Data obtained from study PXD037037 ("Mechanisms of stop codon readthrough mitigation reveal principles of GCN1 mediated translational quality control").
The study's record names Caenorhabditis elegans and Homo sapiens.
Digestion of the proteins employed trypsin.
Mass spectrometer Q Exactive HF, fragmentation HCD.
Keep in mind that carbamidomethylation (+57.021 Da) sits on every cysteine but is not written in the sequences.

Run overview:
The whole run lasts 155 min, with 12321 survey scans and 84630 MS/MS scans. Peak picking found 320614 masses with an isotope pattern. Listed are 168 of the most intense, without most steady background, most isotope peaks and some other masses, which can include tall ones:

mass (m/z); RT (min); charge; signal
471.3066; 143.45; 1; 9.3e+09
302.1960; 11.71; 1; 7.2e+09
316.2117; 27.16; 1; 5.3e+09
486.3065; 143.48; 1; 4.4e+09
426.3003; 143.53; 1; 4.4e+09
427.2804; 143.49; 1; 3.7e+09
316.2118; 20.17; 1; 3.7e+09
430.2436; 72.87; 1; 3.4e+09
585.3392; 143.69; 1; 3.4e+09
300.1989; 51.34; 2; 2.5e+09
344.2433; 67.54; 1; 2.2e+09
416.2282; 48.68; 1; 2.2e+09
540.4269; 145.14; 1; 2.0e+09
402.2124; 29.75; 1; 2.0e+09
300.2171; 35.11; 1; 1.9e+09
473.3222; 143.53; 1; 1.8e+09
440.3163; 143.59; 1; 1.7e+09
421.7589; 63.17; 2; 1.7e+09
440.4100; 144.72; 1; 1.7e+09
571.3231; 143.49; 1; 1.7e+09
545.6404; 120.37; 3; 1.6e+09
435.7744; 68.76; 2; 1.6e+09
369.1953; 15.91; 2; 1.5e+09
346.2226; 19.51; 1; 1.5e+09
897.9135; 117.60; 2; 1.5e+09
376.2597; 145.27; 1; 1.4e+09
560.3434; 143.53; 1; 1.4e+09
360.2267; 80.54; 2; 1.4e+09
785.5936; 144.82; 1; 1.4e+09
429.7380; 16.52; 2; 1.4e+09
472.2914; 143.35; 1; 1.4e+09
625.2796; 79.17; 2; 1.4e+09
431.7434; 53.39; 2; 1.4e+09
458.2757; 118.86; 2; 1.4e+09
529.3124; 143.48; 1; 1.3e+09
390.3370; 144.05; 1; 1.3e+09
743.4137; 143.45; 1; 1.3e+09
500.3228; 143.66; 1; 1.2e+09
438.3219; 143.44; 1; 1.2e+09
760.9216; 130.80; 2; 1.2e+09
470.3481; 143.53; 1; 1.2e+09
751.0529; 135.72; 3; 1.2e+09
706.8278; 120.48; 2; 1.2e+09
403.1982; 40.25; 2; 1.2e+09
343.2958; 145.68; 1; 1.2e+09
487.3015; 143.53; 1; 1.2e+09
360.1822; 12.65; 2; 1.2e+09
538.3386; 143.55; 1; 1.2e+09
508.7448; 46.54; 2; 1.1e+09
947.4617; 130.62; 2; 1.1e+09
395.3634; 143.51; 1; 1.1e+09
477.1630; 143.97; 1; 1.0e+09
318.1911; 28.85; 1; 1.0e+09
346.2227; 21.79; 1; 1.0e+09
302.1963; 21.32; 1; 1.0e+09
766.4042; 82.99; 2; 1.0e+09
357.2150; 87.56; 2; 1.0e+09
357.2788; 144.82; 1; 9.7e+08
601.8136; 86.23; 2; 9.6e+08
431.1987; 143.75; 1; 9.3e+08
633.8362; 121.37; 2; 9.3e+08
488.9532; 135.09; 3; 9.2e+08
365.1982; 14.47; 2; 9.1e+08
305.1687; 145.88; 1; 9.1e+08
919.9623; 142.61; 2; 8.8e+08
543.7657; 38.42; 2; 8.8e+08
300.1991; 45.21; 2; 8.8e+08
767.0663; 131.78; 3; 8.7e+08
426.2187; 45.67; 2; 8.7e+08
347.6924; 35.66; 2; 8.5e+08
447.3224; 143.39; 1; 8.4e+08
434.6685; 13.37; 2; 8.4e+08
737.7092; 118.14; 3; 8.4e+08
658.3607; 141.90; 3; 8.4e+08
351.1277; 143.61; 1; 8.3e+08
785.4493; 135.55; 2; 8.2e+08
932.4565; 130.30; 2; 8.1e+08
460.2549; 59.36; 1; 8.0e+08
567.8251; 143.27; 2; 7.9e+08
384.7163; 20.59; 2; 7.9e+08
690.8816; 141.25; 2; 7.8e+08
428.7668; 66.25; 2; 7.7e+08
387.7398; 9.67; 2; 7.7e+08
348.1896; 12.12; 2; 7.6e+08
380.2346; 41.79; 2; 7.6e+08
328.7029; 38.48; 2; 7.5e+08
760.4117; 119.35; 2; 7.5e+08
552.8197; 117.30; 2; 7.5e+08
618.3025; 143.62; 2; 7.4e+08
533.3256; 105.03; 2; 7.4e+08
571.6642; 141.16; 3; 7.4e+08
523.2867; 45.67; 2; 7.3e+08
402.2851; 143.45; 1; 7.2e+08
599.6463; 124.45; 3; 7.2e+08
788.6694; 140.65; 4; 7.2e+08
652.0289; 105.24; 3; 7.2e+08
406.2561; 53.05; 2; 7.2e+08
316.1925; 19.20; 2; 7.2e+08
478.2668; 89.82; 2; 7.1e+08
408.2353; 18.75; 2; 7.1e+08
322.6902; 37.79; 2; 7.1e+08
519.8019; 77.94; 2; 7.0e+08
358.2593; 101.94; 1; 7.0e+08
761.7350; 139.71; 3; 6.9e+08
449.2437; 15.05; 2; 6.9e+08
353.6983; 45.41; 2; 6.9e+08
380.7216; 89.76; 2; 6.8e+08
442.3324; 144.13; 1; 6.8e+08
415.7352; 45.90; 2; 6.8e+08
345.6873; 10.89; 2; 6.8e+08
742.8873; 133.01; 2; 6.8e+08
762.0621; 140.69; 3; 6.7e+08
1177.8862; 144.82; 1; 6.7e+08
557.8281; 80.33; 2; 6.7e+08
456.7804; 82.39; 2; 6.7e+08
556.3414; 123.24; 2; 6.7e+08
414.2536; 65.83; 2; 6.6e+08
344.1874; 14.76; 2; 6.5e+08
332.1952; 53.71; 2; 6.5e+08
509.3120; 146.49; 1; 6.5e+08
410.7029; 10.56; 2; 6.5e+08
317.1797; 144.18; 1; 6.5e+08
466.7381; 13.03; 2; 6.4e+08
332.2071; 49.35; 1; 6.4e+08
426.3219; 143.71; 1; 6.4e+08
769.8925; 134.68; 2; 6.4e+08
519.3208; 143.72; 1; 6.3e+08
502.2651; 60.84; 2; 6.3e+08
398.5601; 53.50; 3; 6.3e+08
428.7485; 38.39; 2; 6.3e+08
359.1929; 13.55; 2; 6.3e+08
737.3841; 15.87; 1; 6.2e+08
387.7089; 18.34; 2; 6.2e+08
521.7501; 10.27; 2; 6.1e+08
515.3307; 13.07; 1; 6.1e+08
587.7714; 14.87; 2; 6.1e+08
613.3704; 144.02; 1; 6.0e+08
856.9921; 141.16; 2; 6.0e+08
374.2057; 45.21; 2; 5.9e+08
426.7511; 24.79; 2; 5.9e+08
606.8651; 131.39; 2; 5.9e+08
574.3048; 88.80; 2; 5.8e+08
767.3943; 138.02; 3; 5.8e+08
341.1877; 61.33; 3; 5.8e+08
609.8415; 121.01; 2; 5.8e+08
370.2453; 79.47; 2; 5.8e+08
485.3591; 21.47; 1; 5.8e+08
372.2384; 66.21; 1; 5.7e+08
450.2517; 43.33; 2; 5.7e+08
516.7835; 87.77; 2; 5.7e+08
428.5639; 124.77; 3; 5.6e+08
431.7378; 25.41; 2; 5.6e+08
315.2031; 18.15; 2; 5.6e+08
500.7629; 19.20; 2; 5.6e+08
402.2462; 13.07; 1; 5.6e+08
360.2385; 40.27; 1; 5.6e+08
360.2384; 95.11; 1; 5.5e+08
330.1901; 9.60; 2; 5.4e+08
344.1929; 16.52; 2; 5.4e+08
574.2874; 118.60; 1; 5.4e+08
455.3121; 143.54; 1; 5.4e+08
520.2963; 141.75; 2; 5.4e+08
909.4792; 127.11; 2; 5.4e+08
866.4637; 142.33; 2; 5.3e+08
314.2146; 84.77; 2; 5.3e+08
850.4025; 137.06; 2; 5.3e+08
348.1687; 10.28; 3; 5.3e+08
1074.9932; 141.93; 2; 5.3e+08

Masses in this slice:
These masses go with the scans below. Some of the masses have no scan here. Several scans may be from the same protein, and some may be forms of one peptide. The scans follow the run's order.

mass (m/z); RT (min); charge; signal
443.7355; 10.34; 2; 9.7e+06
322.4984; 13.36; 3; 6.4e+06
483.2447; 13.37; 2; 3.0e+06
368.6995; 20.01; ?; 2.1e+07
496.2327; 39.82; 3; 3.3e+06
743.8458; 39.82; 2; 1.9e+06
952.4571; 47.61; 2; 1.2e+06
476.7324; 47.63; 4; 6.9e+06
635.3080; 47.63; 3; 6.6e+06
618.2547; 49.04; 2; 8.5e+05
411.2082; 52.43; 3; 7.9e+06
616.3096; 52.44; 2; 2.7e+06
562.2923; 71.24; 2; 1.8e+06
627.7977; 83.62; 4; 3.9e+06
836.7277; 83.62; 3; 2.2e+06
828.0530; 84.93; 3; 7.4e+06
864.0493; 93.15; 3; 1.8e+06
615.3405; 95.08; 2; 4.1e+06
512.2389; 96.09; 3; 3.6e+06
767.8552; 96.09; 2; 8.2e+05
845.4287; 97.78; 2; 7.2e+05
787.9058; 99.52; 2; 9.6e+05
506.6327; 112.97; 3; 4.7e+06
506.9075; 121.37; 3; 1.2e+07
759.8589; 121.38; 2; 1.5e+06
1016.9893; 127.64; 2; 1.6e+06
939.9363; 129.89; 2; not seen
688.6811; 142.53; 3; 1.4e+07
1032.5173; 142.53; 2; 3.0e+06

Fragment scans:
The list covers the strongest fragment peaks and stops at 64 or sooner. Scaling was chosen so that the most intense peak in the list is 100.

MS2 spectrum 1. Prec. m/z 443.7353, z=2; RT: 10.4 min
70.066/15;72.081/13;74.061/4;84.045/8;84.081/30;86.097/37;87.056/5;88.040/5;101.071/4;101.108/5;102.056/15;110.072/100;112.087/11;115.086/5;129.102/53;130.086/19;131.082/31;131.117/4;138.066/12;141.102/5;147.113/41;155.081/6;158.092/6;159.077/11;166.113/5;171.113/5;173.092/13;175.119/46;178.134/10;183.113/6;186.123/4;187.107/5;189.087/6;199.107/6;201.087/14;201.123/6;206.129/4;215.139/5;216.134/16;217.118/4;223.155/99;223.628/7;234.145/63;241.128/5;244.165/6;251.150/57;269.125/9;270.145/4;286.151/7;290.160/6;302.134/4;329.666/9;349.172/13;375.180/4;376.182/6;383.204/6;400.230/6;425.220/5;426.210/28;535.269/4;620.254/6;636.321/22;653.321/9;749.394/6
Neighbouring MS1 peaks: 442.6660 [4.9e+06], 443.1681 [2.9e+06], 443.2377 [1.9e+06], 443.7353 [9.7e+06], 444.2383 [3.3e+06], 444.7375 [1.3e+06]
Peak labels:
* 110.07 = imm(H)
* 223.16 = a2
* 234.15 = y2
* 251.15 = b2
* 129.10 = y1-H2O
* 147.11 = y1
* 86.10 = imm(L/I)
* 84.08 = imm(K-NH3)
* 636.32 = y6
* 130.09 = y1-NH3
* 216.13 = y2-H2O
* 349.17 = y3
* 72.08 = imm(V)
* 653.32 = b6
* 189.09 = int TS
* 88.04 = imm(D)
* 187.11 = int SV
* 101.11 = imm(K)
* 215.14 = int IT
* 535.27 = y5
* 217.12 = y2-NH3
* 302.13 = int SVD
* 74.06 = imm(T)
Match: HITSVDSK 99%

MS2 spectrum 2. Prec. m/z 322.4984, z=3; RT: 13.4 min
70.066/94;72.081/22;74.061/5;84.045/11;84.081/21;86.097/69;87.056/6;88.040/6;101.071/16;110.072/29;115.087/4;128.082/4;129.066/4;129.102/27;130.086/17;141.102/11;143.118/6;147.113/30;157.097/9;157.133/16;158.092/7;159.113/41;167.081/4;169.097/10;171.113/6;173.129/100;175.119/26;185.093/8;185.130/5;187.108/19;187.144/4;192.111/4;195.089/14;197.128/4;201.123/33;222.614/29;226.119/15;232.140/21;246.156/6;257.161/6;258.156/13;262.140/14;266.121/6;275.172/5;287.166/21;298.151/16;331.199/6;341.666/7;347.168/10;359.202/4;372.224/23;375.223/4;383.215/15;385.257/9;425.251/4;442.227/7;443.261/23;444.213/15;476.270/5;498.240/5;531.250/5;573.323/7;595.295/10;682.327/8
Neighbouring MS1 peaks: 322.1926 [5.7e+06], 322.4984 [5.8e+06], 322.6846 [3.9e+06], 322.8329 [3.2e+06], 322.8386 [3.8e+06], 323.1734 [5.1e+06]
Peak labels:
* 70.07 = imm(P)
* 110.07 = imm(H)
* 175.12 = y1
* 72.08 = imm(V)
* 298.15 = y5^2
* 383.22 = y3
* 595.30 = y5
* 157.10 = a2
* 682.33 = y6
* 185.09 = b2
* 341.67 = y6^2
* 158.09 = y1-NH3
* 88.04 = imm(D)
* 246.16 = y2
* 498.24 = y4
* 192.11 = y3^2
* 167.08 = b2-H2O
Match: PSVSPDHAR 98%

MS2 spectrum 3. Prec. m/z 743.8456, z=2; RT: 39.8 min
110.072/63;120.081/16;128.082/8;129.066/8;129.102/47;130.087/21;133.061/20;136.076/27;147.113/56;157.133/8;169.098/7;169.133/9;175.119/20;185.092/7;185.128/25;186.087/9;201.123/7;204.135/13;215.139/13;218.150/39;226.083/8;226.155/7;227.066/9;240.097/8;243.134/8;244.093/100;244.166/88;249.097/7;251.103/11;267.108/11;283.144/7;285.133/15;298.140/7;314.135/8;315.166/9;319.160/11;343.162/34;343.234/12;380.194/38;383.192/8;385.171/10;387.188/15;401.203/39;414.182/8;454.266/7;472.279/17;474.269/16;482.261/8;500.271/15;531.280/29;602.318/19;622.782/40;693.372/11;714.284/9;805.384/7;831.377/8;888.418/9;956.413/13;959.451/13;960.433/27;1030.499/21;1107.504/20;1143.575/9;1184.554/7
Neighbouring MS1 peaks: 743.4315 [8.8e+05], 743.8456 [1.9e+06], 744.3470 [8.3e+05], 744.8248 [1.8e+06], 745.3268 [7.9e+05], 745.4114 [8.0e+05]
Peak labels:
* 110.07 = imm(H)
* 147.11 = y1
* 129.10 = y1-H2O
* 622.78 = y11^2
* 218.15 = y2
* 380.19 = b3
* 531.28 = y5
* 960.43 = y9
* 130.09 = y1-NH3
* 1107.50 = y10
* 602.32 = y6
* 120.08 = imm(F)
* 215.14 = a2
* 956.41 = b8
* 385.17 = int APSE
* 243.13 = b2
* 314.14 = int PSE
* 201.12 = y2-NH3
Match: IEHFENDAPSEAK 99%

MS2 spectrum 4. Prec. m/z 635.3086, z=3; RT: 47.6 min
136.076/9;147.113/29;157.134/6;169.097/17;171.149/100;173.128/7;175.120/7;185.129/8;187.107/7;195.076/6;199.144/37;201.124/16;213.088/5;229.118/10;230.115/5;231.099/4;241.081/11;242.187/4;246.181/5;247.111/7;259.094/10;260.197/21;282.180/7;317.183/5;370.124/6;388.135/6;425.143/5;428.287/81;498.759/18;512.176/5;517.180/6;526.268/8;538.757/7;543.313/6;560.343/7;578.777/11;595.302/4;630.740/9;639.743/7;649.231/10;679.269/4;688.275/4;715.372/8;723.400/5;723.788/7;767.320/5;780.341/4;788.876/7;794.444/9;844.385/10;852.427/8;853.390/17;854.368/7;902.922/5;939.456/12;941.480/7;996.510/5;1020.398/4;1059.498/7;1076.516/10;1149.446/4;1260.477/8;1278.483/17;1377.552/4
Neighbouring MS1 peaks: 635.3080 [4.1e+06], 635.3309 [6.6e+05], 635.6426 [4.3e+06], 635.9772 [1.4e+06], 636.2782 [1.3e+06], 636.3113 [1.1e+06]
Peak labels:
* 171.15 = a2
* 428.29 = y4
* 199.14 = b2
* 147.11 = y1
* 260.20 = y2
* 853.39 = y15^2
* 169.10 = int PA
* 201.12 = int VE-CO
* 939.46 = y9
* 241.08 = int EE-H2O
* 259.09 = int EE
* 1076.52 = y10
* 229.12 = int VE
* 844.39 = y15-H2O^2
* 852.43 = y8
* 185.13 = int AL
* 715.37 = y7
* 788.88 = y14^2
* 282.18 = int PAL
* 538.76 = y10^2
* 1059.50 = y10-NH3
* 157.13 = int AL-CO
* 388.14 = int EEE
* 517.18 = int EEEE
* 543.31 = y5
* 370.12 = int EEE-H2O
* 213.09 = int DP
* 425.14 = int HGDD
* 902.92 = y16^2
* 231.10 = int EE-CO
* 242.19 = y2-H2O
* 780.34 = y14-NH3^2
* 595.30 = y11^2
Match: VVEEEEIHSHGDDPALK 99%

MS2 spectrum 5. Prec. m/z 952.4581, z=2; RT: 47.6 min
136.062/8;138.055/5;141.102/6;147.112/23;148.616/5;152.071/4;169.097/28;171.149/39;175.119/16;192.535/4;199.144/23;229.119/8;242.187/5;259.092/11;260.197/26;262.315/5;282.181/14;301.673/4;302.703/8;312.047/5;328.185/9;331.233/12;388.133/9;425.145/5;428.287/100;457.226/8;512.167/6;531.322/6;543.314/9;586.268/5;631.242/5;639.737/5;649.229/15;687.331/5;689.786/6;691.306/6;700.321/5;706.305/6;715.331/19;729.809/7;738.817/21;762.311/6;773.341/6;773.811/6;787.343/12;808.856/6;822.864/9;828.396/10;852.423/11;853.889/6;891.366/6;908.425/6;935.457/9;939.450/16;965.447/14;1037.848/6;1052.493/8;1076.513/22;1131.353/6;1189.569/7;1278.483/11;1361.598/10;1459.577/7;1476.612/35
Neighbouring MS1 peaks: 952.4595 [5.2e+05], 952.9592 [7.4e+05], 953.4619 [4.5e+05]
The same neutral mass as scan 4, at another charge and at about the same time. The peaks in common include that scan's b2, y1, y2, y4, y5, y8, y9 and y10.
Peak labels:
* 428.29 = y4
* 171.15 = a2
* 1476.61 = b13
* 169.10 = int PA
* 260.20 = y2
* 147.11 = y1
* 199.14 = b2
* 1076.51 = y10
* 738.82 = b13^2
* 715.33 = y13-H2O^2
* 939.45 = y9
* 282.18 = int PAL
* 965.45 = b8
* 331.23 = y3
* 787.34 = b14^2
* 259.09 = int EE
* 852.42 = y8
* 828.40 = b7
* 1361.60 = b12
* 543.31 = y5
* 822.86 = b15^2
* 388.13 = int EEE
* 328.19 = b3
* 1052.49 = b9
* 229.12 = int VE
* 457.23 = b4
* 729.81 = b13-H2O^2
* 141.10 = int PA-CO
* 425.15 = int HGDD
* 242.19 = y2-H2O
* 586.27 = b5
Match: VVEEEEIHSHGDDPALK 99%

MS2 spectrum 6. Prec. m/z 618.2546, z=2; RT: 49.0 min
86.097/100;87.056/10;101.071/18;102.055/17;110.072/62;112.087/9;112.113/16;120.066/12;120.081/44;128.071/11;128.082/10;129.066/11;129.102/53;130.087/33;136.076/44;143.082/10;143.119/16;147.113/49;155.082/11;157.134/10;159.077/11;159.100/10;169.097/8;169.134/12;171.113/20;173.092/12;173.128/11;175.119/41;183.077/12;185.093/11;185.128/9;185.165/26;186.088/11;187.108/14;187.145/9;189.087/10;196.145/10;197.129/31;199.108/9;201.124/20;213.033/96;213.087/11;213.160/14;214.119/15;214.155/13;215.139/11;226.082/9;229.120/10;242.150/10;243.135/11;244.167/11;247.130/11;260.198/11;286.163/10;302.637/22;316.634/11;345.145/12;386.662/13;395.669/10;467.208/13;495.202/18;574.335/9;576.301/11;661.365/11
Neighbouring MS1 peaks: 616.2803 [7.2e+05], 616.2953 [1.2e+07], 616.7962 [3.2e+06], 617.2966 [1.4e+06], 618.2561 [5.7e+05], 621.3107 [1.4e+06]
Peak labels: none
Match: unidentified

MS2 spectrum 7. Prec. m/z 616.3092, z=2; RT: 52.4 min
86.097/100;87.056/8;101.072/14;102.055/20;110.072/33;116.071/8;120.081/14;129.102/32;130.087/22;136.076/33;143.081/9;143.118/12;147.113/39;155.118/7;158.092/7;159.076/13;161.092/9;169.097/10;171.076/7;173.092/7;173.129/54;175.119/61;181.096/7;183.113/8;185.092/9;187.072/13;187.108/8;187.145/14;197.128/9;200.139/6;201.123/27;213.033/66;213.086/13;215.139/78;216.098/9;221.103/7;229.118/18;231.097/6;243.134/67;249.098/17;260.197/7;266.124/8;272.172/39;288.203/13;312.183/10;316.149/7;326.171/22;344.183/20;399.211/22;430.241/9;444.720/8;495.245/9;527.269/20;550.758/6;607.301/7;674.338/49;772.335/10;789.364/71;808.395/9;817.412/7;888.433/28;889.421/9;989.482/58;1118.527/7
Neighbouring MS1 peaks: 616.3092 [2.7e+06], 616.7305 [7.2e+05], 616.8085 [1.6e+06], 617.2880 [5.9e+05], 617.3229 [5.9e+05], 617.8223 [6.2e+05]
Peak labels:
* 86.10 = imm(L/I)
* 215.14 = a2
* 789.36 = y6
* 243.13 = b2
* 175.12 = y1
* 989.48 = y8
* 173.13 = int TV-CO
* 674.34 = y5
* 110.07 = imm(H)
* 888.43 = y7
* 201.12 = int TV
* 399.21 = y3
* 326.17 = b3-H2O
* 527.27 = y4
* 102.06 = imm(E)
* 344.18 = b3
* 101.07 = imm(Q)
* 120.08 = imm(F)
* 213.09 = int ET-H2O
* 772.34 = y6-NH3
* 216.10 = int QS
* 495.25 = y8^2
* 444.72 = y7^2
* 183.11 = int TV-H2O
* 1118.53 = y9
* 158.09 = y1-NH3
* 316.15 = int TVD
* 607.30 = p-H2O^2
* 231.10 = int ET
* 550.76 = y9-H2O^2
Match: LETVDFQSHR 99%

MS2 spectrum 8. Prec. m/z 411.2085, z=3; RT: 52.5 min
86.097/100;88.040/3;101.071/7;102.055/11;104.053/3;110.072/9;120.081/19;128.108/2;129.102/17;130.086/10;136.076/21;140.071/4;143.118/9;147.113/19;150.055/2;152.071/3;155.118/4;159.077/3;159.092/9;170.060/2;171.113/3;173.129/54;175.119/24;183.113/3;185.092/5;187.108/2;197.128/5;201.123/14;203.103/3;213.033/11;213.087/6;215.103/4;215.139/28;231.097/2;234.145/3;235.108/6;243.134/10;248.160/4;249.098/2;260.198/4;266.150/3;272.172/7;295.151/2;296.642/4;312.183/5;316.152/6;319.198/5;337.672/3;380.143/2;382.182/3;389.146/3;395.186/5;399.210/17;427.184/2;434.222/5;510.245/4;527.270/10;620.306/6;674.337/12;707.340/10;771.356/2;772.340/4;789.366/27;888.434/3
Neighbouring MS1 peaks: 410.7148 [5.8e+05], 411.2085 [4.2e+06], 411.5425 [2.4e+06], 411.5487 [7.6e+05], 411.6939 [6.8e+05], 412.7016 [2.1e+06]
Same neutral mass as scan 7, in a different charge state and at about the same time. Shared peaks include that scan's b2, y1, y3, y4, y5, y6 and y7.
Peak labels:
* 86.10 = imm(L/I)
* 173.13 = int TV-CO
* 215.14 = a2
* 789.37 = y6
* 175.12 = y1
* 120.08 = imm(F)
* 399.21 = y3
* 201.12 = int TV
* 674.34 = y5
* 102.06 = imm(E)
* 527.27 = y4
* 243.13 = b2
* 110.07 = imm(H)
* 101.07 = imm(Q)
* 213.09 = int ET-H2O
* 316.15 = int TVD
* 395.19 = y6^2
* 772.34 = y6-NH3
* 510.25 = y4-NH3
* 215.10 = int VD
* 888.43 = y7
* 183.11 = int TV-H2O
* 88.04 = imm(D)
* 337.67 = y5^2
* 203.10 = int ET-CO
* 382.18 = y3-NH3
* 295.15 = y2-NH3
* 187.11 = int VD-CO
* 231.10 = int ET
* 771.36 = y6-H2O
Match: LETVDFQSHR 99%

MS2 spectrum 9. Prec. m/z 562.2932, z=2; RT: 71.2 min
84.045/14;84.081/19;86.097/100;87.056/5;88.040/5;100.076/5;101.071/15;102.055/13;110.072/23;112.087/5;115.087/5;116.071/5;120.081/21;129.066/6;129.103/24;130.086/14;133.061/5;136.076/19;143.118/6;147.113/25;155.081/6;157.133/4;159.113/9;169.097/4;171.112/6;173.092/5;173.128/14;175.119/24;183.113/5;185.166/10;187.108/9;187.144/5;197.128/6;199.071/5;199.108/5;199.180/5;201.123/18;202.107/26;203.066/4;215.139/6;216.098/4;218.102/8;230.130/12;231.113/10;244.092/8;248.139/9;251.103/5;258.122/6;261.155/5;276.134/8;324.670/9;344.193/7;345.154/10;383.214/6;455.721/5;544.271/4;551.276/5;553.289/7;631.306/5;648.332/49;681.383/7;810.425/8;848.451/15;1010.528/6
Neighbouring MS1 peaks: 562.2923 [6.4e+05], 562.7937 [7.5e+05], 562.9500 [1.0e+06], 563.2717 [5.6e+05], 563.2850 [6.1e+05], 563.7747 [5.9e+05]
Peak labels:
* 86.10 = imm(L/I)
* 648.33 = y6
* 175.12 = y1
* 120.08 = imm(F)
* 848.45 = y8
* 101.07 = a1
* 84.05 = imm(Q-NH3)
* 345.15 = b3-H2O
* 324.67 = y6^2
* 248.14 = a2
* 276.13 = b2
* 553.29 = p-H2O^2
* 258.12 = b2-H2O
* 112.09 = imm(R-NH3)
* 631.31 = y6-NH3
* 551.28 = y5
Match: QFSIPTSSTR 90%

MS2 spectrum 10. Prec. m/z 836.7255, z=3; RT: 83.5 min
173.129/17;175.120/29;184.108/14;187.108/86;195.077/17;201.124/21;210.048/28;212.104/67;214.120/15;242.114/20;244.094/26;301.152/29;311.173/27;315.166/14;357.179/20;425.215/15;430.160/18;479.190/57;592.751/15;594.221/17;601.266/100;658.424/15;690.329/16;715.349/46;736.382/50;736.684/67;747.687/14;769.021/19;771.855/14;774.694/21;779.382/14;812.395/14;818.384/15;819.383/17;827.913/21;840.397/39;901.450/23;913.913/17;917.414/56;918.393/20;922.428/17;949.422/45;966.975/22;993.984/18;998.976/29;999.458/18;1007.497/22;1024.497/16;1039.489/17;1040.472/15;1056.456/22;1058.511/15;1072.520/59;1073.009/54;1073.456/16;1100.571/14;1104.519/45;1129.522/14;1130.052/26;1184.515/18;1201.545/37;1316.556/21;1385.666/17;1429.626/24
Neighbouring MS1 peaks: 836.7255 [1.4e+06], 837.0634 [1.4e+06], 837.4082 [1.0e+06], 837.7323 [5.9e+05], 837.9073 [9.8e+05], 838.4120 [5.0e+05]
Peak labels:
* 601.27 = y10^2
* 187.11 = b2
* 736.68 = y19^3
* 1072.52 = y19-CH4SO^2
* 479.19 = y4
* 949.42 = y16^2
* 1104.52 = y19^2
* 840.40 = y14^2
* 1201.55 = y10
* 301.15 = b3
* 998.98 = y17^2
* 311.17 = int VNP
* 1429.63 = y12
* 1056.46 = y9-NH3
* 1316.56 = y11
* 774.69 = y20^3
* 357.18 = int IDQ
* 1184.52 = y10-NH3
* 913.91 = y15^2
* 594.22 = y5
* 1073.46 = y9
* 592.75 = y10-NH3^2
* 425.22 = int VNPN
* 771.86 = y13^2
Match: SVNPNVAM[Oxidation]HLIDQRPPEDCGDK 99%

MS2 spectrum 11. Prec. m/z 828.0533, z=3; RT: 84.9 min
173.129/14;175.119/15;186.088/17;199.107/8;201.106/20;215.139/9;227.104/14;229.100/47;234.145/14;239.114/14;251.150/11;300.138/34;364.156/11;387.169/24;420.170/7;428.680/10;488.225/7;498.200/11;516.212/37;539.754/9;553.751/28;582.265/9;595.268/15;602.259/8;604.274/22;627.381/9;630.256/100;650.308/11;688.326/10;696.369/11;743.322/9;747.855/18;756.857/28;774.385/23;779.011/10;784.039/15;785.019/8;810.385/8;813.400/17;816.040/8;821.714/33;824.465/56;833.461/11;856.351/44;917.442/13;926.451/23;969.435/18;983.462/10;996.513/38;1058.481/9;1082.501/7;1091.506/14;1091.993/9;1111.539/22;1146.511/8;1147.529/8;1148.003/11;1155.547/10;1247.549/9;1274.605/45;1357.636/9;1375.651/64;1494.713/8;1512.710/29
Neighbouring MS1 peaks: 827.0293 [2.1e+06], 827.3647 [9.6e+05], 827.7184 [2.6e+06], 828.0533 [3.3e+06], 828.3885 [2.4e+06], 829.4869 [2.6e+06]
Peak labels: none
Match: no confident match

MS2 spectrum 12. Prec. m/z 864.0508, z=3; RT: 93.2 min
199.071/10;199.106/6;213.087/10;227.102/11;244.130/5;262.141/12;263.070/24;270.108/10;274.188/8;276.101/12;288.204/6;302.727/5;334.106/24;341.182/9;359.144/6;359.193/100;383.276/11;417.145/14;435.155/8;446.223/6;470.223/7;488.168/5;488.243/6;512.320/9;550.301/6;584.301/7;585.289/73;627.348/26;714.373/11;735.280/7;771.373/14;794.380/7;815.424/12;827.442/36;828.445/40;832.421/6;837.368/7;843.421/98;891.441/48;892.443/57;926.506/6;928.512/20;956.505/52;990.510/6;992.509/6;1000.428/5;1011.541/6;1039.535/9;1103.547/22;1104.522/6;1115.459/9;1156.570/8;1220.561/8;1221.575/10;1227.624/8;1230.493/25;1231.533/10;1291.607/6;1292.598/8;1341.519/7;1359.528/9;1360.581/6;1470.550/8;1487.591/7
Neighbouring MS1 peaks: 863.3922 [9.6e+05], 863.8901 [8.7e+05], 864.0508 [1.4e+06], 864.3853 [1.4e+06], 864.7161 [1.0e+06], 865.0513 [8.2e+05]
Peak labels:
* 359.19 = y3
* 843.42 = b7
* 585.29 = y5
* 956.51 = b8
* 627.35 = b5
* 1230.49 = y10
* 1103.55 = b9
* 928.51 = a8
* 771.37 = y6
* 262.14 = y2
* 815.42 = a7
* 276.10 = int M[Oxidation]Q
* 227.10 = int PE
* 383.28 = b3
* 714.37 = b6
* 213.09 = int PD
* 1359.53 = y11
* 1115.46 = y9
* 341.18 = y3-H2O
* 512.32 = b4
* 1470.55 = y12-NH3
* 470.22 = y4-H2O
* 1487.59 = y12
* 1341.52 = y11-H2O
* 199.11 = int PE-CO
* 1000.43 = y8
* 244.13 = y2-H2O
Match: RIIEDSEIM[Oxidation]QEDDDNWPEPDK 99%
Likely co-fragmented peptide: M[Oxidation]DATANDVPPM[Oxidation]FEVR/2 at m/z 862.89, with b2 263.07, y2 274.19, b3 334.11, b4 435.16, y4 550.30, y7 891.44, y8 990.51

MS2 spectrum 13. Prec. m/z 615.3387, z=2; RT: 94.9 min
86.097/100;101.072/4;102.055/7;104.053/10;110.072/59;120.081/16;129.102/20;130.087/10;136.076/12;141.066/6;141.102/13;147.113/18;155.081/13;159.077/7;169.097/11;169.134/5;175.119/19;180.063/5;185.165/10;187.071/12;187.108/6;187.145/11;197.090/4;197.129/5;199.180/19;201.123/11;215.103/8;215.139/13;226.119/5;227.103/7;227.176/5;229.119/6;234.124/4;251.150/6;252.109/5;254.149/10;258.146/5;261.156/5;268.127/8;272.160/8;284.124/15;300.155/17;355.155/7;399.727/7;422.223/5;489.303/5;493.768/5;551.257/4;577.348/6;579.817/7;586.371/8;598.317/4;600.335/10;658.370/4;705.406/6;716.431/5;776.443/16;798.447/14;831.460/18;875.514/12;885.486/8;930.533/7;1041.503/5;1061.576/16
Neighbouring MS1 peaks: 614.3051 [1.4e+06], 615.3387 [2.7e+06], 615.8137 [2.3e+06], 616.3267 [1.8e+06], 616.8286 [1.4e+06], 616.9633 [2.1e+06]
Peak labels:
* 175.12 = y1
* 1061.58 = y10
* 776.44 = y7
* 120.08 = imm(F)
* 141.10 = a2
* 875.51 = y8
* 169.10 = b2
* 579.82 = y11^2
* 102.06 = imm(E)
* 705.41 = y6
* 577.35 = y5
* 226.12 = b3
* 101.07 = imm(Q)
Match: APGEVAQFVGVR 99%

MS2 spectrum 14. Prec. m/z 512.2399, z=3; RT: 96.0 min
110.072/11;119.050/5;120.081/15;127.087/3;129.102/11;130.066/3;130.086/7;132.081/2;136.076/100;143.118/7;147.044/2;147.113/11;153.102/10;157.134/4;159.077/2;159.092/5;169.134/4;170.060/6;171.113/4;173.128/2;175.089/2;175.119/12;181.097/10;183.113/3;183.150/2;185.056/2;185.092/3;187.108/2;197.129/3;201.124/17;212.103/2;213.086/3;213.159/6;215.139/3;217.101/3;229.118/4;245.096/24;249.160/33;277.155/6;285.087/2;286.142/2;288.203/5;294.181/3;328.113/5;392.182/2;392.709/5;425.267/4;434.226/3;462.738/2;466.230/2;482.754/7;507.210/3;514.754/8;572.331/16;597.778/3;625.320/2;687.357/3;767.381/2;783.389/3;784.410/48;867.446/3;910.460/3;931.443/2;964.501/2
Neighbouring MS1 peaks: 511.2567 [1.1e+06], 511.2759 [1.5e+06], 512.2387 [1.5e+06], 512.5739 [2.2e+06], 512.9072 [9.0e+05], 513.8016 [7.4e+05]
Peak labels:
* 136.08 = imm(Y)
* 784.41 = y6
* 249.16 = a2
* 245.10 = int PM[Oxidation]
* 201.12 = int LD-CO
* 572.33 = y4
* 120.08 = imm(F)
* 175.12 = y1
* 110.07 = imm(H)
* 514.75 = y8^2
* 482.75 = y8-CH4SO^2
* 277.16 = b2
* 392.71 = y6^2
* 328.11 = int DDP
* 288.20 = y2
* 229.12 = int LD
* 425.27 = y3
* 434.23 = y7-CH4SO^2
* 687.36 = y5
* 213.09 = int DP
* 867.45 = y7-CH4SO
* 217.10 = int PM[Oxidation]-CO
* 185.09 = int DP-CO
* 507.21 = b4
* 466.23 = y7^2
* 964.50 = y8-CH4SO
* 392.18 = b3
* 767.38 = y6-NH3
* 931.44 = y7
Match: YLDDPM[Oxidation]PDFHLR 99%

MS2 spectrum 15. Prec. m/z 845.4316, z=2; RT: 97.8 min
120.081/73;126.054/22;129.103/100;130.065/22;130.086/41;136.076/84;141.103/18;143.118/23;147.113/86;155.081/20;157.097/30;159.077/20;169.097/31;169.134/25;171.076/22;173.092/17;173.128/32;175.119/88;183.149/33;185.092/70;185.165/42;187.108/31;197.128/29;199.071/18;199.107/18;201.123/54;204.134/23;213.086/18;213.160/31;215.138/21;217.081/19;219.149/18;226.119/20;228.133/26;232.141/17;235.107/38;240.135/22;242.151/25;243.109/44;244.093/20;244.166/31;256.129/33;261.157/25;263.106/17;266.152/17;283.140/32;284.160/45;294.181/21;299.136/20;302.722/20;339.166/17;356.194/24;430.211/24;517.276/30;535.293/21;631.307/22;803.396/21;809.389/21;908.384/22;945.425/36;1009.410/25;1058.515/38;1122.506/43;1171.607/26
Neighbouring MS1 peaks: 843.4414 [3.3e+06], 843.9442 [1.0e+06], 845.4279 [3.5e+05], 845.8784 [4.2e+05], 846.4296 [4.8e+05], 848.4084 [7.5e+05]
Peak labels:
* 175.12 = y1
* 1122.51 = y10
* 185.17 = a2
* 1058.52 = y10-CH4SO
* 945.43 = y9-CH4SO
* 213.16 = b2
* 517.28 = y5
* 1009.41 = y9
* 908.38 = y8
* 232.14 = y2
Match: LVNQLLTEM[Oxidation]DGVEGR 90%

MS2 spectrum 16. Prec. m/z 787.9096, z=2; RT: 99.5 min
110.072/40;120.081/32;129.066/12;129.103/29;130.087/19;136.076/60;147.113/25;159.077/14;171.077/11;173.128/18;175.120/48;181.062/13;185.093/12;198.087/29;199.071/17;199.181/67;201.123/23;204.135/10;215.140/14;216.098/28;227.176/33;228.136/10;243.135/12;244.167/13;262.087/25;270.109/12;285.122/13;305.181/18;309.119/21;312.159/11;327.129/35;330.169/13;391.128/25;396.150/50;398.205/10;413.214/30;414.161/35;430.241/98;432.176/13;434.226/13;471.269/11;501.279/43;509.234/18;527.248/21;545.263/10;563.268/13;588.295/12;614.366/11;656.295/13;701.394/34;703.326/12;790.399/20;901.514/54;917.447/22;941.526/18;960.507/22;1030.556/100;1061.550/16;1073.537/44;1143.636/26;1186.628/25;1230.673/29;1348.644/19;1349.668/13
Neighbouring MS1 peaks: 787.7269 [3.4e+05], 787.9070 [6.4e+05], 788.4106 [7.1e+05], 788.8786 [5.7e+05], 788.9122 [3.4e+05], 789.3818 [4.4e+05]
Peak labels:
* 1030.56 = y10
* 430.24 = y4
* 901.51 = y9
* 175.12 = y1
* 501.28 = y5
* 327.13 = b3-H2O
* 414.16 = b4-H2O
* 701.39 = y7
* 413.21 = y4-NH3
* 1230.67 = y12
* 1143.64 = y11
* 527.25 = b5-H2O
* 199.07 = b2-H2O
* 432.18 = b4
* 656.30 = b6-H2O
* 330.17 = int SIE
* 614.37 = y6
* 545.26 = b5
Match: ESQSIELSSLAPGTR 99%
Likely co-fragmented peptide: ILGTETGINLEETGK/2 at m/z 787.92, with y1 147.11, y2 204.14, b2 227.18, y3 305.18, y4 434.23, y5 563.27, y7 790.40, y9 960.51, y10 1061.55

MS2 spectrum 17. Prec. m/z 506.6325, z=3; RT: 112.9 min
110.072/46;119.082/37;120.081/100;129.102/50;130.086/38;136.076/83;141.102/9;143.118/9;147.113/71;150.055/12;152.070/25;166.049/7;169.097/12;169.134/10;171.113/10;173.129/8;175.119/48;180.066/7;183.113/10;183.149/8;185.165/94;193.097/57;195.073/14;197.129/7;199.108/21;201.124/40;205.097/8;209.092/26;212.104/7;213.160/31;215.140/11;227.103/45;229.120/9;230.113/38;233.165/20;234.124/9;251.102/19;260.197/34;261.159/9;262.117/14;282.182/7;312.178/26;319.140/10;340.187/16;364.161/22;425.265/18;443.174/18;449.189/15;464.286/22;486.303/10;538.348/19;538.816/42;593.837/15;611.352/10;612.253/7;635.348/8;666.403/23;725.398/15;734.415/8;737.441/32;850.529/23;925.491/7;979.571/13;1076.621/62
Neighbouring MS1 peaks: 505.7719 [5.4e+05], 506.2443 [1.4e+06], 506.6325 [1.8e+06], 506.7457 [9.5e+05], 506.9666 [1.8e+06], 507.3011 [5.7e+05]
Peak labels:
* 185.17 = a2
* 1076.62 = y9
* 175.12 = y1
* 110.07 = imm(H)
* 538.82 = y9^2
* 737.44 = y6
* 213.16 = b2
* 312.18 = y2
* 850.53 = y7
* 666.40 = y5
* 538.35 = y4
* 425.27 = y3
* 340.19 = int PEL
* 593.84 = y10-H2O^2
* 979.57 = y8
Match: IVTQPELAQLIHR 99%

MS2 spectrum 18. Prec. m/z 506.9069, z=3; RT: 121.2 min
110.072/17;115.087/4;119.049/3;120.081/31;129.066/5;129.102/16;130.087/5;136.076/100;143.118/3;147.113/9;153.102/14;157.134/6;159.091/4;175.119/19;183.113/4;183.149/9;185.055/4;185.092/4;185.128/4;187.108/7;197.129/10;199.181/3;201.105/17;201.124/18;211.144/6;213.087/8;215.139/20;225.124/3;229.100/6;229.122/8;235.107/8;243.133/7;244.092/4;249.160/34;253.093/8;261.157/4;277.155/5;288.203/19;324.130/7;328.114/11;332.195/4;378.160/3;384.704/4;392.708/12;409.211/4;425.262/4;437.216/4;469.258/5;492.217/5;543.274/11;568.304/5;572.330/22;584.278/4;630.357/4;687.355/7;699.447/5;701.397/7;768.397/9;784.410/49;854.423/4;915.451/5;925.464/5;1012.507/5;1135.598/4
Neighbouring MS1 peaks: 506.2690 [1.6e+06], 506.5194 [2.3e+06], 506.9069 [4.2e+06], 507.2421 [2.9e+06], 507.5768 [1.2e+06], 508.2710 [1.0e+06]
Compared with scan 14, the neutral mass is about 16.00 Da lighter. The peaks in common include scan 14's b2, y1, y2, y3, y4, y5, y6 and y6^2. Moved by the same mass: scan 14's y7 to 915.45.
Peak labels:
* 136.08 = imm(Y)
* 784.41 = y6
* 249.16 = a2
* 120.08 = imm(F)
* 572.33 = y4
* 175.12 = y1
* 288.20 = y2
* 201.11 = int PM-CO
* 110.07 = imm(H)
* 392.71 = y6^2
* 328.11 = int DDP
* 213.09 = int DP
* 687.36 = y5
* 229.10 = int PM
* 277.16 = b2
* 915.45 = y7
* 1012.51 = y8
* 425.26 = y3
* 185.09 = int DP-CO
Match: YLDDPMPDFHLR 99%
Likely co-fragmented peptide: KLEGDINELEIALDHANK/4 at m/z 506.27, with y1 147.11, y2 261.16, y3 332.20, b5 543.27, y5 584.28, y7 768.40

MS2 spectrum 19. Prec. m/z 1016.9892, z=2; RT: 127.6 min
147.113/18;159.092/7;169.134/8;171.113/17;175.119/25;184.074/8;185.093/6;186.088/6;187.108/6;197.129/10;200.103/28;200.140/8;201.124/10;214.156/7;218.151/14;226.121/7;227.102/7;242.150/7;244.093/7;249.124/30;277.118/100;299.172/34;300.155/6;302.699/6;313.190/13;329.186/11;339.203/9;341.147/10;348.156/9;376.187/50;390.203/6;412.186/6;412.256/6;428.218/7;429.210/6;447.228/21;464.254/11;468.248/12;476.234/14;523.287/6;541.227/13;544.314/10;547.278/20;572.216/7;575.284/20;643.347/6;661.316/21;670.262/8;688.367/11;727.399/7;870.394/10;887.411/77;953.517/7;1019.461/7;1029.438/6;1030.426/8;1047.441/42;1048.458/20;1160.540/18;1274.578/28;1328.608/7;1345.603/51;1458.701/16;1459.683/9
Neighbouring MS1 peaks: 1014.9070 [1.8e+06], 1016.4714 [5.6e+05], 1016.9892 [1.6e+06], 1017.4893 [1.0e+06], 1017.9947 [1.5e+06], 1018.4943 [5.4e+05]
Peak labels:
* 277.12 = b2
* 887.41 = y8
* 1345.60 = y12
* 376.19 = b3
* 1047.44 = y9
* 299.17 = int VAQ
* 249.12 = a2
* 1274.58 = y11
* 200.10 = int AQ
* 447.23 = b4
* 661.32 = y6
* 547.28 = y5
* 575.28 = b5
* 1160.54 = y10
* 147.11 = y1
* 171.11 = int VA
* 1458.70 = y13
* 476.23 = y4
* 218.15 = y2
* 313.19 = int AQI
* 541.23 = int PENAE
* 688.37 = b6
* 329.19 = y3-H2O
* 341.15 = int PEN
* 870.39 = y8-NH3
* 201.12 = y2-NH3
* 200.14 = y2-H2O
* 1030.43 = y9-NH3
* 428.22 = int EVAQ
* 214.16 = int QI-CO
* 227.10 = int PE
* 244.09 = int EN
* 242.15 = int QI
* 412.19 = int PENA
* 186.09 = int AN
* 1029.44 = y9-H2O
* 300.16 = int EVA
* 412.26 = int VAQI
* 429.21 = b4-H2O
Match: FEVAQIANLCPENAEEAK 99%

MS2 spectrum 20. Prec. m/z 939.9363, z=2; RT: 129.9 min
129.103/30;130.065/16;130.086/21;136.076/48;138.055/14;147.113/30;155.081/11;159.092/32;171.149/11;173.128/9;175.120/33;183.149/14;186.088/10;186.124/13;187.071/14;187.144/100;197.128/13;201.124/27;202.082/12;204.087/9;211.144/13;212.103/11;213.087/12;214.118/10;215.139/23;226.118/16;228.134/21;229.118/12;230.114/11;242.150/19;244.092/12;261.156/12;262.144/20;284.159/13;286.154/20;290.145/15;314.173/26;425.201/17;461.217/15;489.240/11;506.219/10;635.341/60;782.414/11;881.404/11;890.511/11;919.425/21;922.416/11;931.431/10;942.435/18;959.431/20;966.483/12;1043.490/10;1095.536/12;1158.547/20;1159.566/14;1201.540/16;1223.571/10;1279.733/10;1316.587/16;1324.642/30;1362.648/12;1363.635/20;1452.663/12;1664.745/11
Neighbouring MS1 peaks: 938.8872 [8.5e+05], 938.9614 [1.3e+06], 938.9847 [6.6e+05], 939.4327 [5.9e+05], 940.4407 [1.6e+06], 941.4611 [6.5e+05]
Peak labels:
* 187.14 = a2
* 635.34 = y5
* 136.08 = imm(Y)
* 129.10 = y1-H2O
* 147.11 = y1
* 215.14 = b2
* 919.43 = b10-H2O
* 228.13 = int IGG
* 130.09 = y1-NH3
* 262.14 = y2
* 942.44 = y7
* 425.20 = y3
* 1316.59 = y11
* 1201.54 = y10
* 197.13 = b2-H2O
* 202.08 = int GGS
* 782.41 = y6
* 1664.75 = y15
* 1043.49 = y8
* 931.43 = p-NH3^2
Match: TIGGSFDGTTCFPLYDK 99%

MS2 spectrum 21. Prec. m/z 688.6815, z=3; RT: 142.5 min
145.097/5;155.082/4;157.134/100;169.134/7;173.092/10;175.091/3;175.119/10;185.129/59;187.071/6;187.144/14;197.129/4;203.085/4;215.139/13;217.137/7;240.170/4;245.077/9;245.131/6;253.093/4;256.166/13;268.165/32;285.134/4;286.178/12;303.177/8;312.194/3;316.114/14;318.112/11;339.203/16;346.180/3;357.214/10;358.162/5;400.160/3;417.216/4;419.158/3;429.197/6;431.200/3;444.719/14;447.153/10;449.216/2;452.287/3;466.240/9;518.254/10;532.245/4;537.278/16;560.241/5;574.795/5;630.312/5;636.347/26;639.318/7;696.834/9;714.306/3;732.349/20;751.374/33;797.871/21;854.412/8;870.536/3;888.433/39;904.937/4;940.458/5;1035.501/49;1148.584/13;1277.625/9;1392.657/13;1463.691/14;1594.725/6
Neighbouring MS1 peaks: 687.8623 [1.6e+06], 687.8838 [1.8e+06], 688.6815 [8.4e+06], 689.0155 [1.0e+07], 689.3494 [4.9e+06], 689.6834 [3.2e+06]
Peak labels:
* 157.13 = a2
* 185.13 = b2
* 1035.50 = y9
* 888.43 = y8
* 751.37 = y7
* 268.17 = int IAT-H2O
* 636.35 = y6
* 797.87 = y14^2
* 732.35 = y13^2
* 537.28 = y5
* 339.20 = b4-H2O
* 1463.69 = y13
* 316.11 = int ADE
* 187.14 = int TL-CO
* 444.72 = y8^2
* 1148.58 = y10
* 256.17 = b3
* 1392.66 = y12
* 215.14 = int TL
* 286.18 = int IAT
* 318.11 = int MAD
* 357.21 = b4
* 447.15 = int MADE
* 173.09 = int AT
* 175.12 = y1
* 518.25 = y9^2
* 696.83 = y12^2
* 466.24 = y4
* 1277.63 = y11
* 245.08 = int DE
* 854.41 = y15^2
* 303.18 = y3
* 639.32 = y11^2
* 217.14 = int LM-CO
* 245.13 = int LM
* 1594.73 = y14
* 429.20 = int ADEI
* 187.07 = int AD
* 145.10 = int AT-CO
* 630.31 = y11-H2O^2
* 358.16 = int DEI
* 940.46 = y17^2
* 574.80 = y10^2
* 285.13 = int FH
* 155.08 = int AT-H2O
* 904.94 = y16^2
* 197.13 = int TL-H2O
* 417.22 = int ATLM
* 203.09 = int MA
* 253.09 = int HD
* 400.16 = int FHD
* 452.29 = b5-H2O
* 346.18 = int TLM
* 175.09 = int MA-CO
* 449.22 = y4-NH3
Match: AIATLMADEIFHDVAYGAR 99%

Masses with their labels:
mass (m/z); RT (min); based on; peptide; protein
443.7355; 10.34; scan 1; HITSVDSK; abts-1
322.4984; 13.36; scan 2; PSVSPDHAR; abts-1
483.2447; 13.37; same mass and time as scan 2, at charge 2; PSVSPDHAR; abts-1
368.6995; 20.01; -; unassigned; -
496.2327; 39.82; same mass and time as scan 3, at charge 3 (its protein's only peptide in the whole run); IEHFENDAPSEAK; C06B3.6 (rests on one peptide)
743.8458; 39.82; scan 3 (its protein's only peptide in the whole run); IEHFENDAPSEAK; C06B3.6 (rests on one peptide)
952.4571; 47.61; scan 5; VVEEEEIHSHGDDPALK; abts-1
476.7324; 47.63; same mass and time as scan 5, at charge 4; VVEEEEIHSHGDDPALK; abts-1
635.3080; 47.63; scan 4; VVEEEEIHSHGDDPALK; abts-1
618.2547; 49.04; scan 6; unassigned; -
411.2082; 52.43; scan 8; LETVDFQSHR; PLD phosphodiesterase domain-containing protein (Q19056)
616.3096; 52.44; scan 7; LETVDFQSHR; PLD phosphodiesterase domain-containing protein (Q19056)
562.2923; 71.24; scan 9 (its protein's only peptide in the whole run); QFSIPTSSTR; C07E3.3 (rests on one peptide)
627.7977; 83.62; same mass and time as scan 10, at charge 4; SVNPNVAM[Oxidation]HLIDQRPPEDCGDK; nduf-6
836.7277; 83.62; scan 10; SVNPNVAM[Oxidation]HLIDQRPPEDCGDK; nduf-6
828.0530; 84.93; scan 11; unassigned; -
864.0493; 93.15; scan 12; RIIEDSEIM[Oxidation]QEDDDNWPEPDK; mag-1
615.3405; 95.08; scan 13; APGEVAQFVGVR; abts-1
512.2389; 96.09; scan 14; YLDDPM[Oxidation]PDFHLR; abts-1
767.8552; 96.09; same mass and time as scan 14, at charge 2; YLDDPM[Oxidation]PDFHLR; abts-1
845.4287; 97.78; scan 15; LVNQLLTEM[Oxidation]DGVEGR; mac-1
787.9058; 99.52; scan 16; ESQSIELSSLAPGTR; abts-1
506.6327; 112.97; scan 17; IVTQPELAQLIHR; tcer-1
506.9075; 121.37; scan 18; YLDDPMPDFHLR; abts-1
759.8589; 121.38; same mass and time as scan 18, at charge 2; YLDDPMPDFHLR; abts-1
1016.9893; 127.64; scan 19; FEVAQIANLCPENAEEAK; rpb-4
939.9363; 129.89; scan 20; TIGGSFDGTTCFPLYDK; abts-1
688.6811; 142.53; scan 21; AIATLMADEIFHDVAYGAR; abts-1
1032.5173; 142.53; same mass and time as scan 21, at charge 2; AIATLMADEIFHDVAYGAR; abts-1

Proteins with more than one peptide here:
- Scans 1, 2, 4, 5, 13, 14, 16, 18, 20 and 21: 8 peptides of Anion exchange protein (abts-1, B3WFV9). These scans cover residues 57-71, 396-414, 476-492, 690-698, 727-743, 914-925, 1053-1064 and 1138-1145 of its 1215 residues.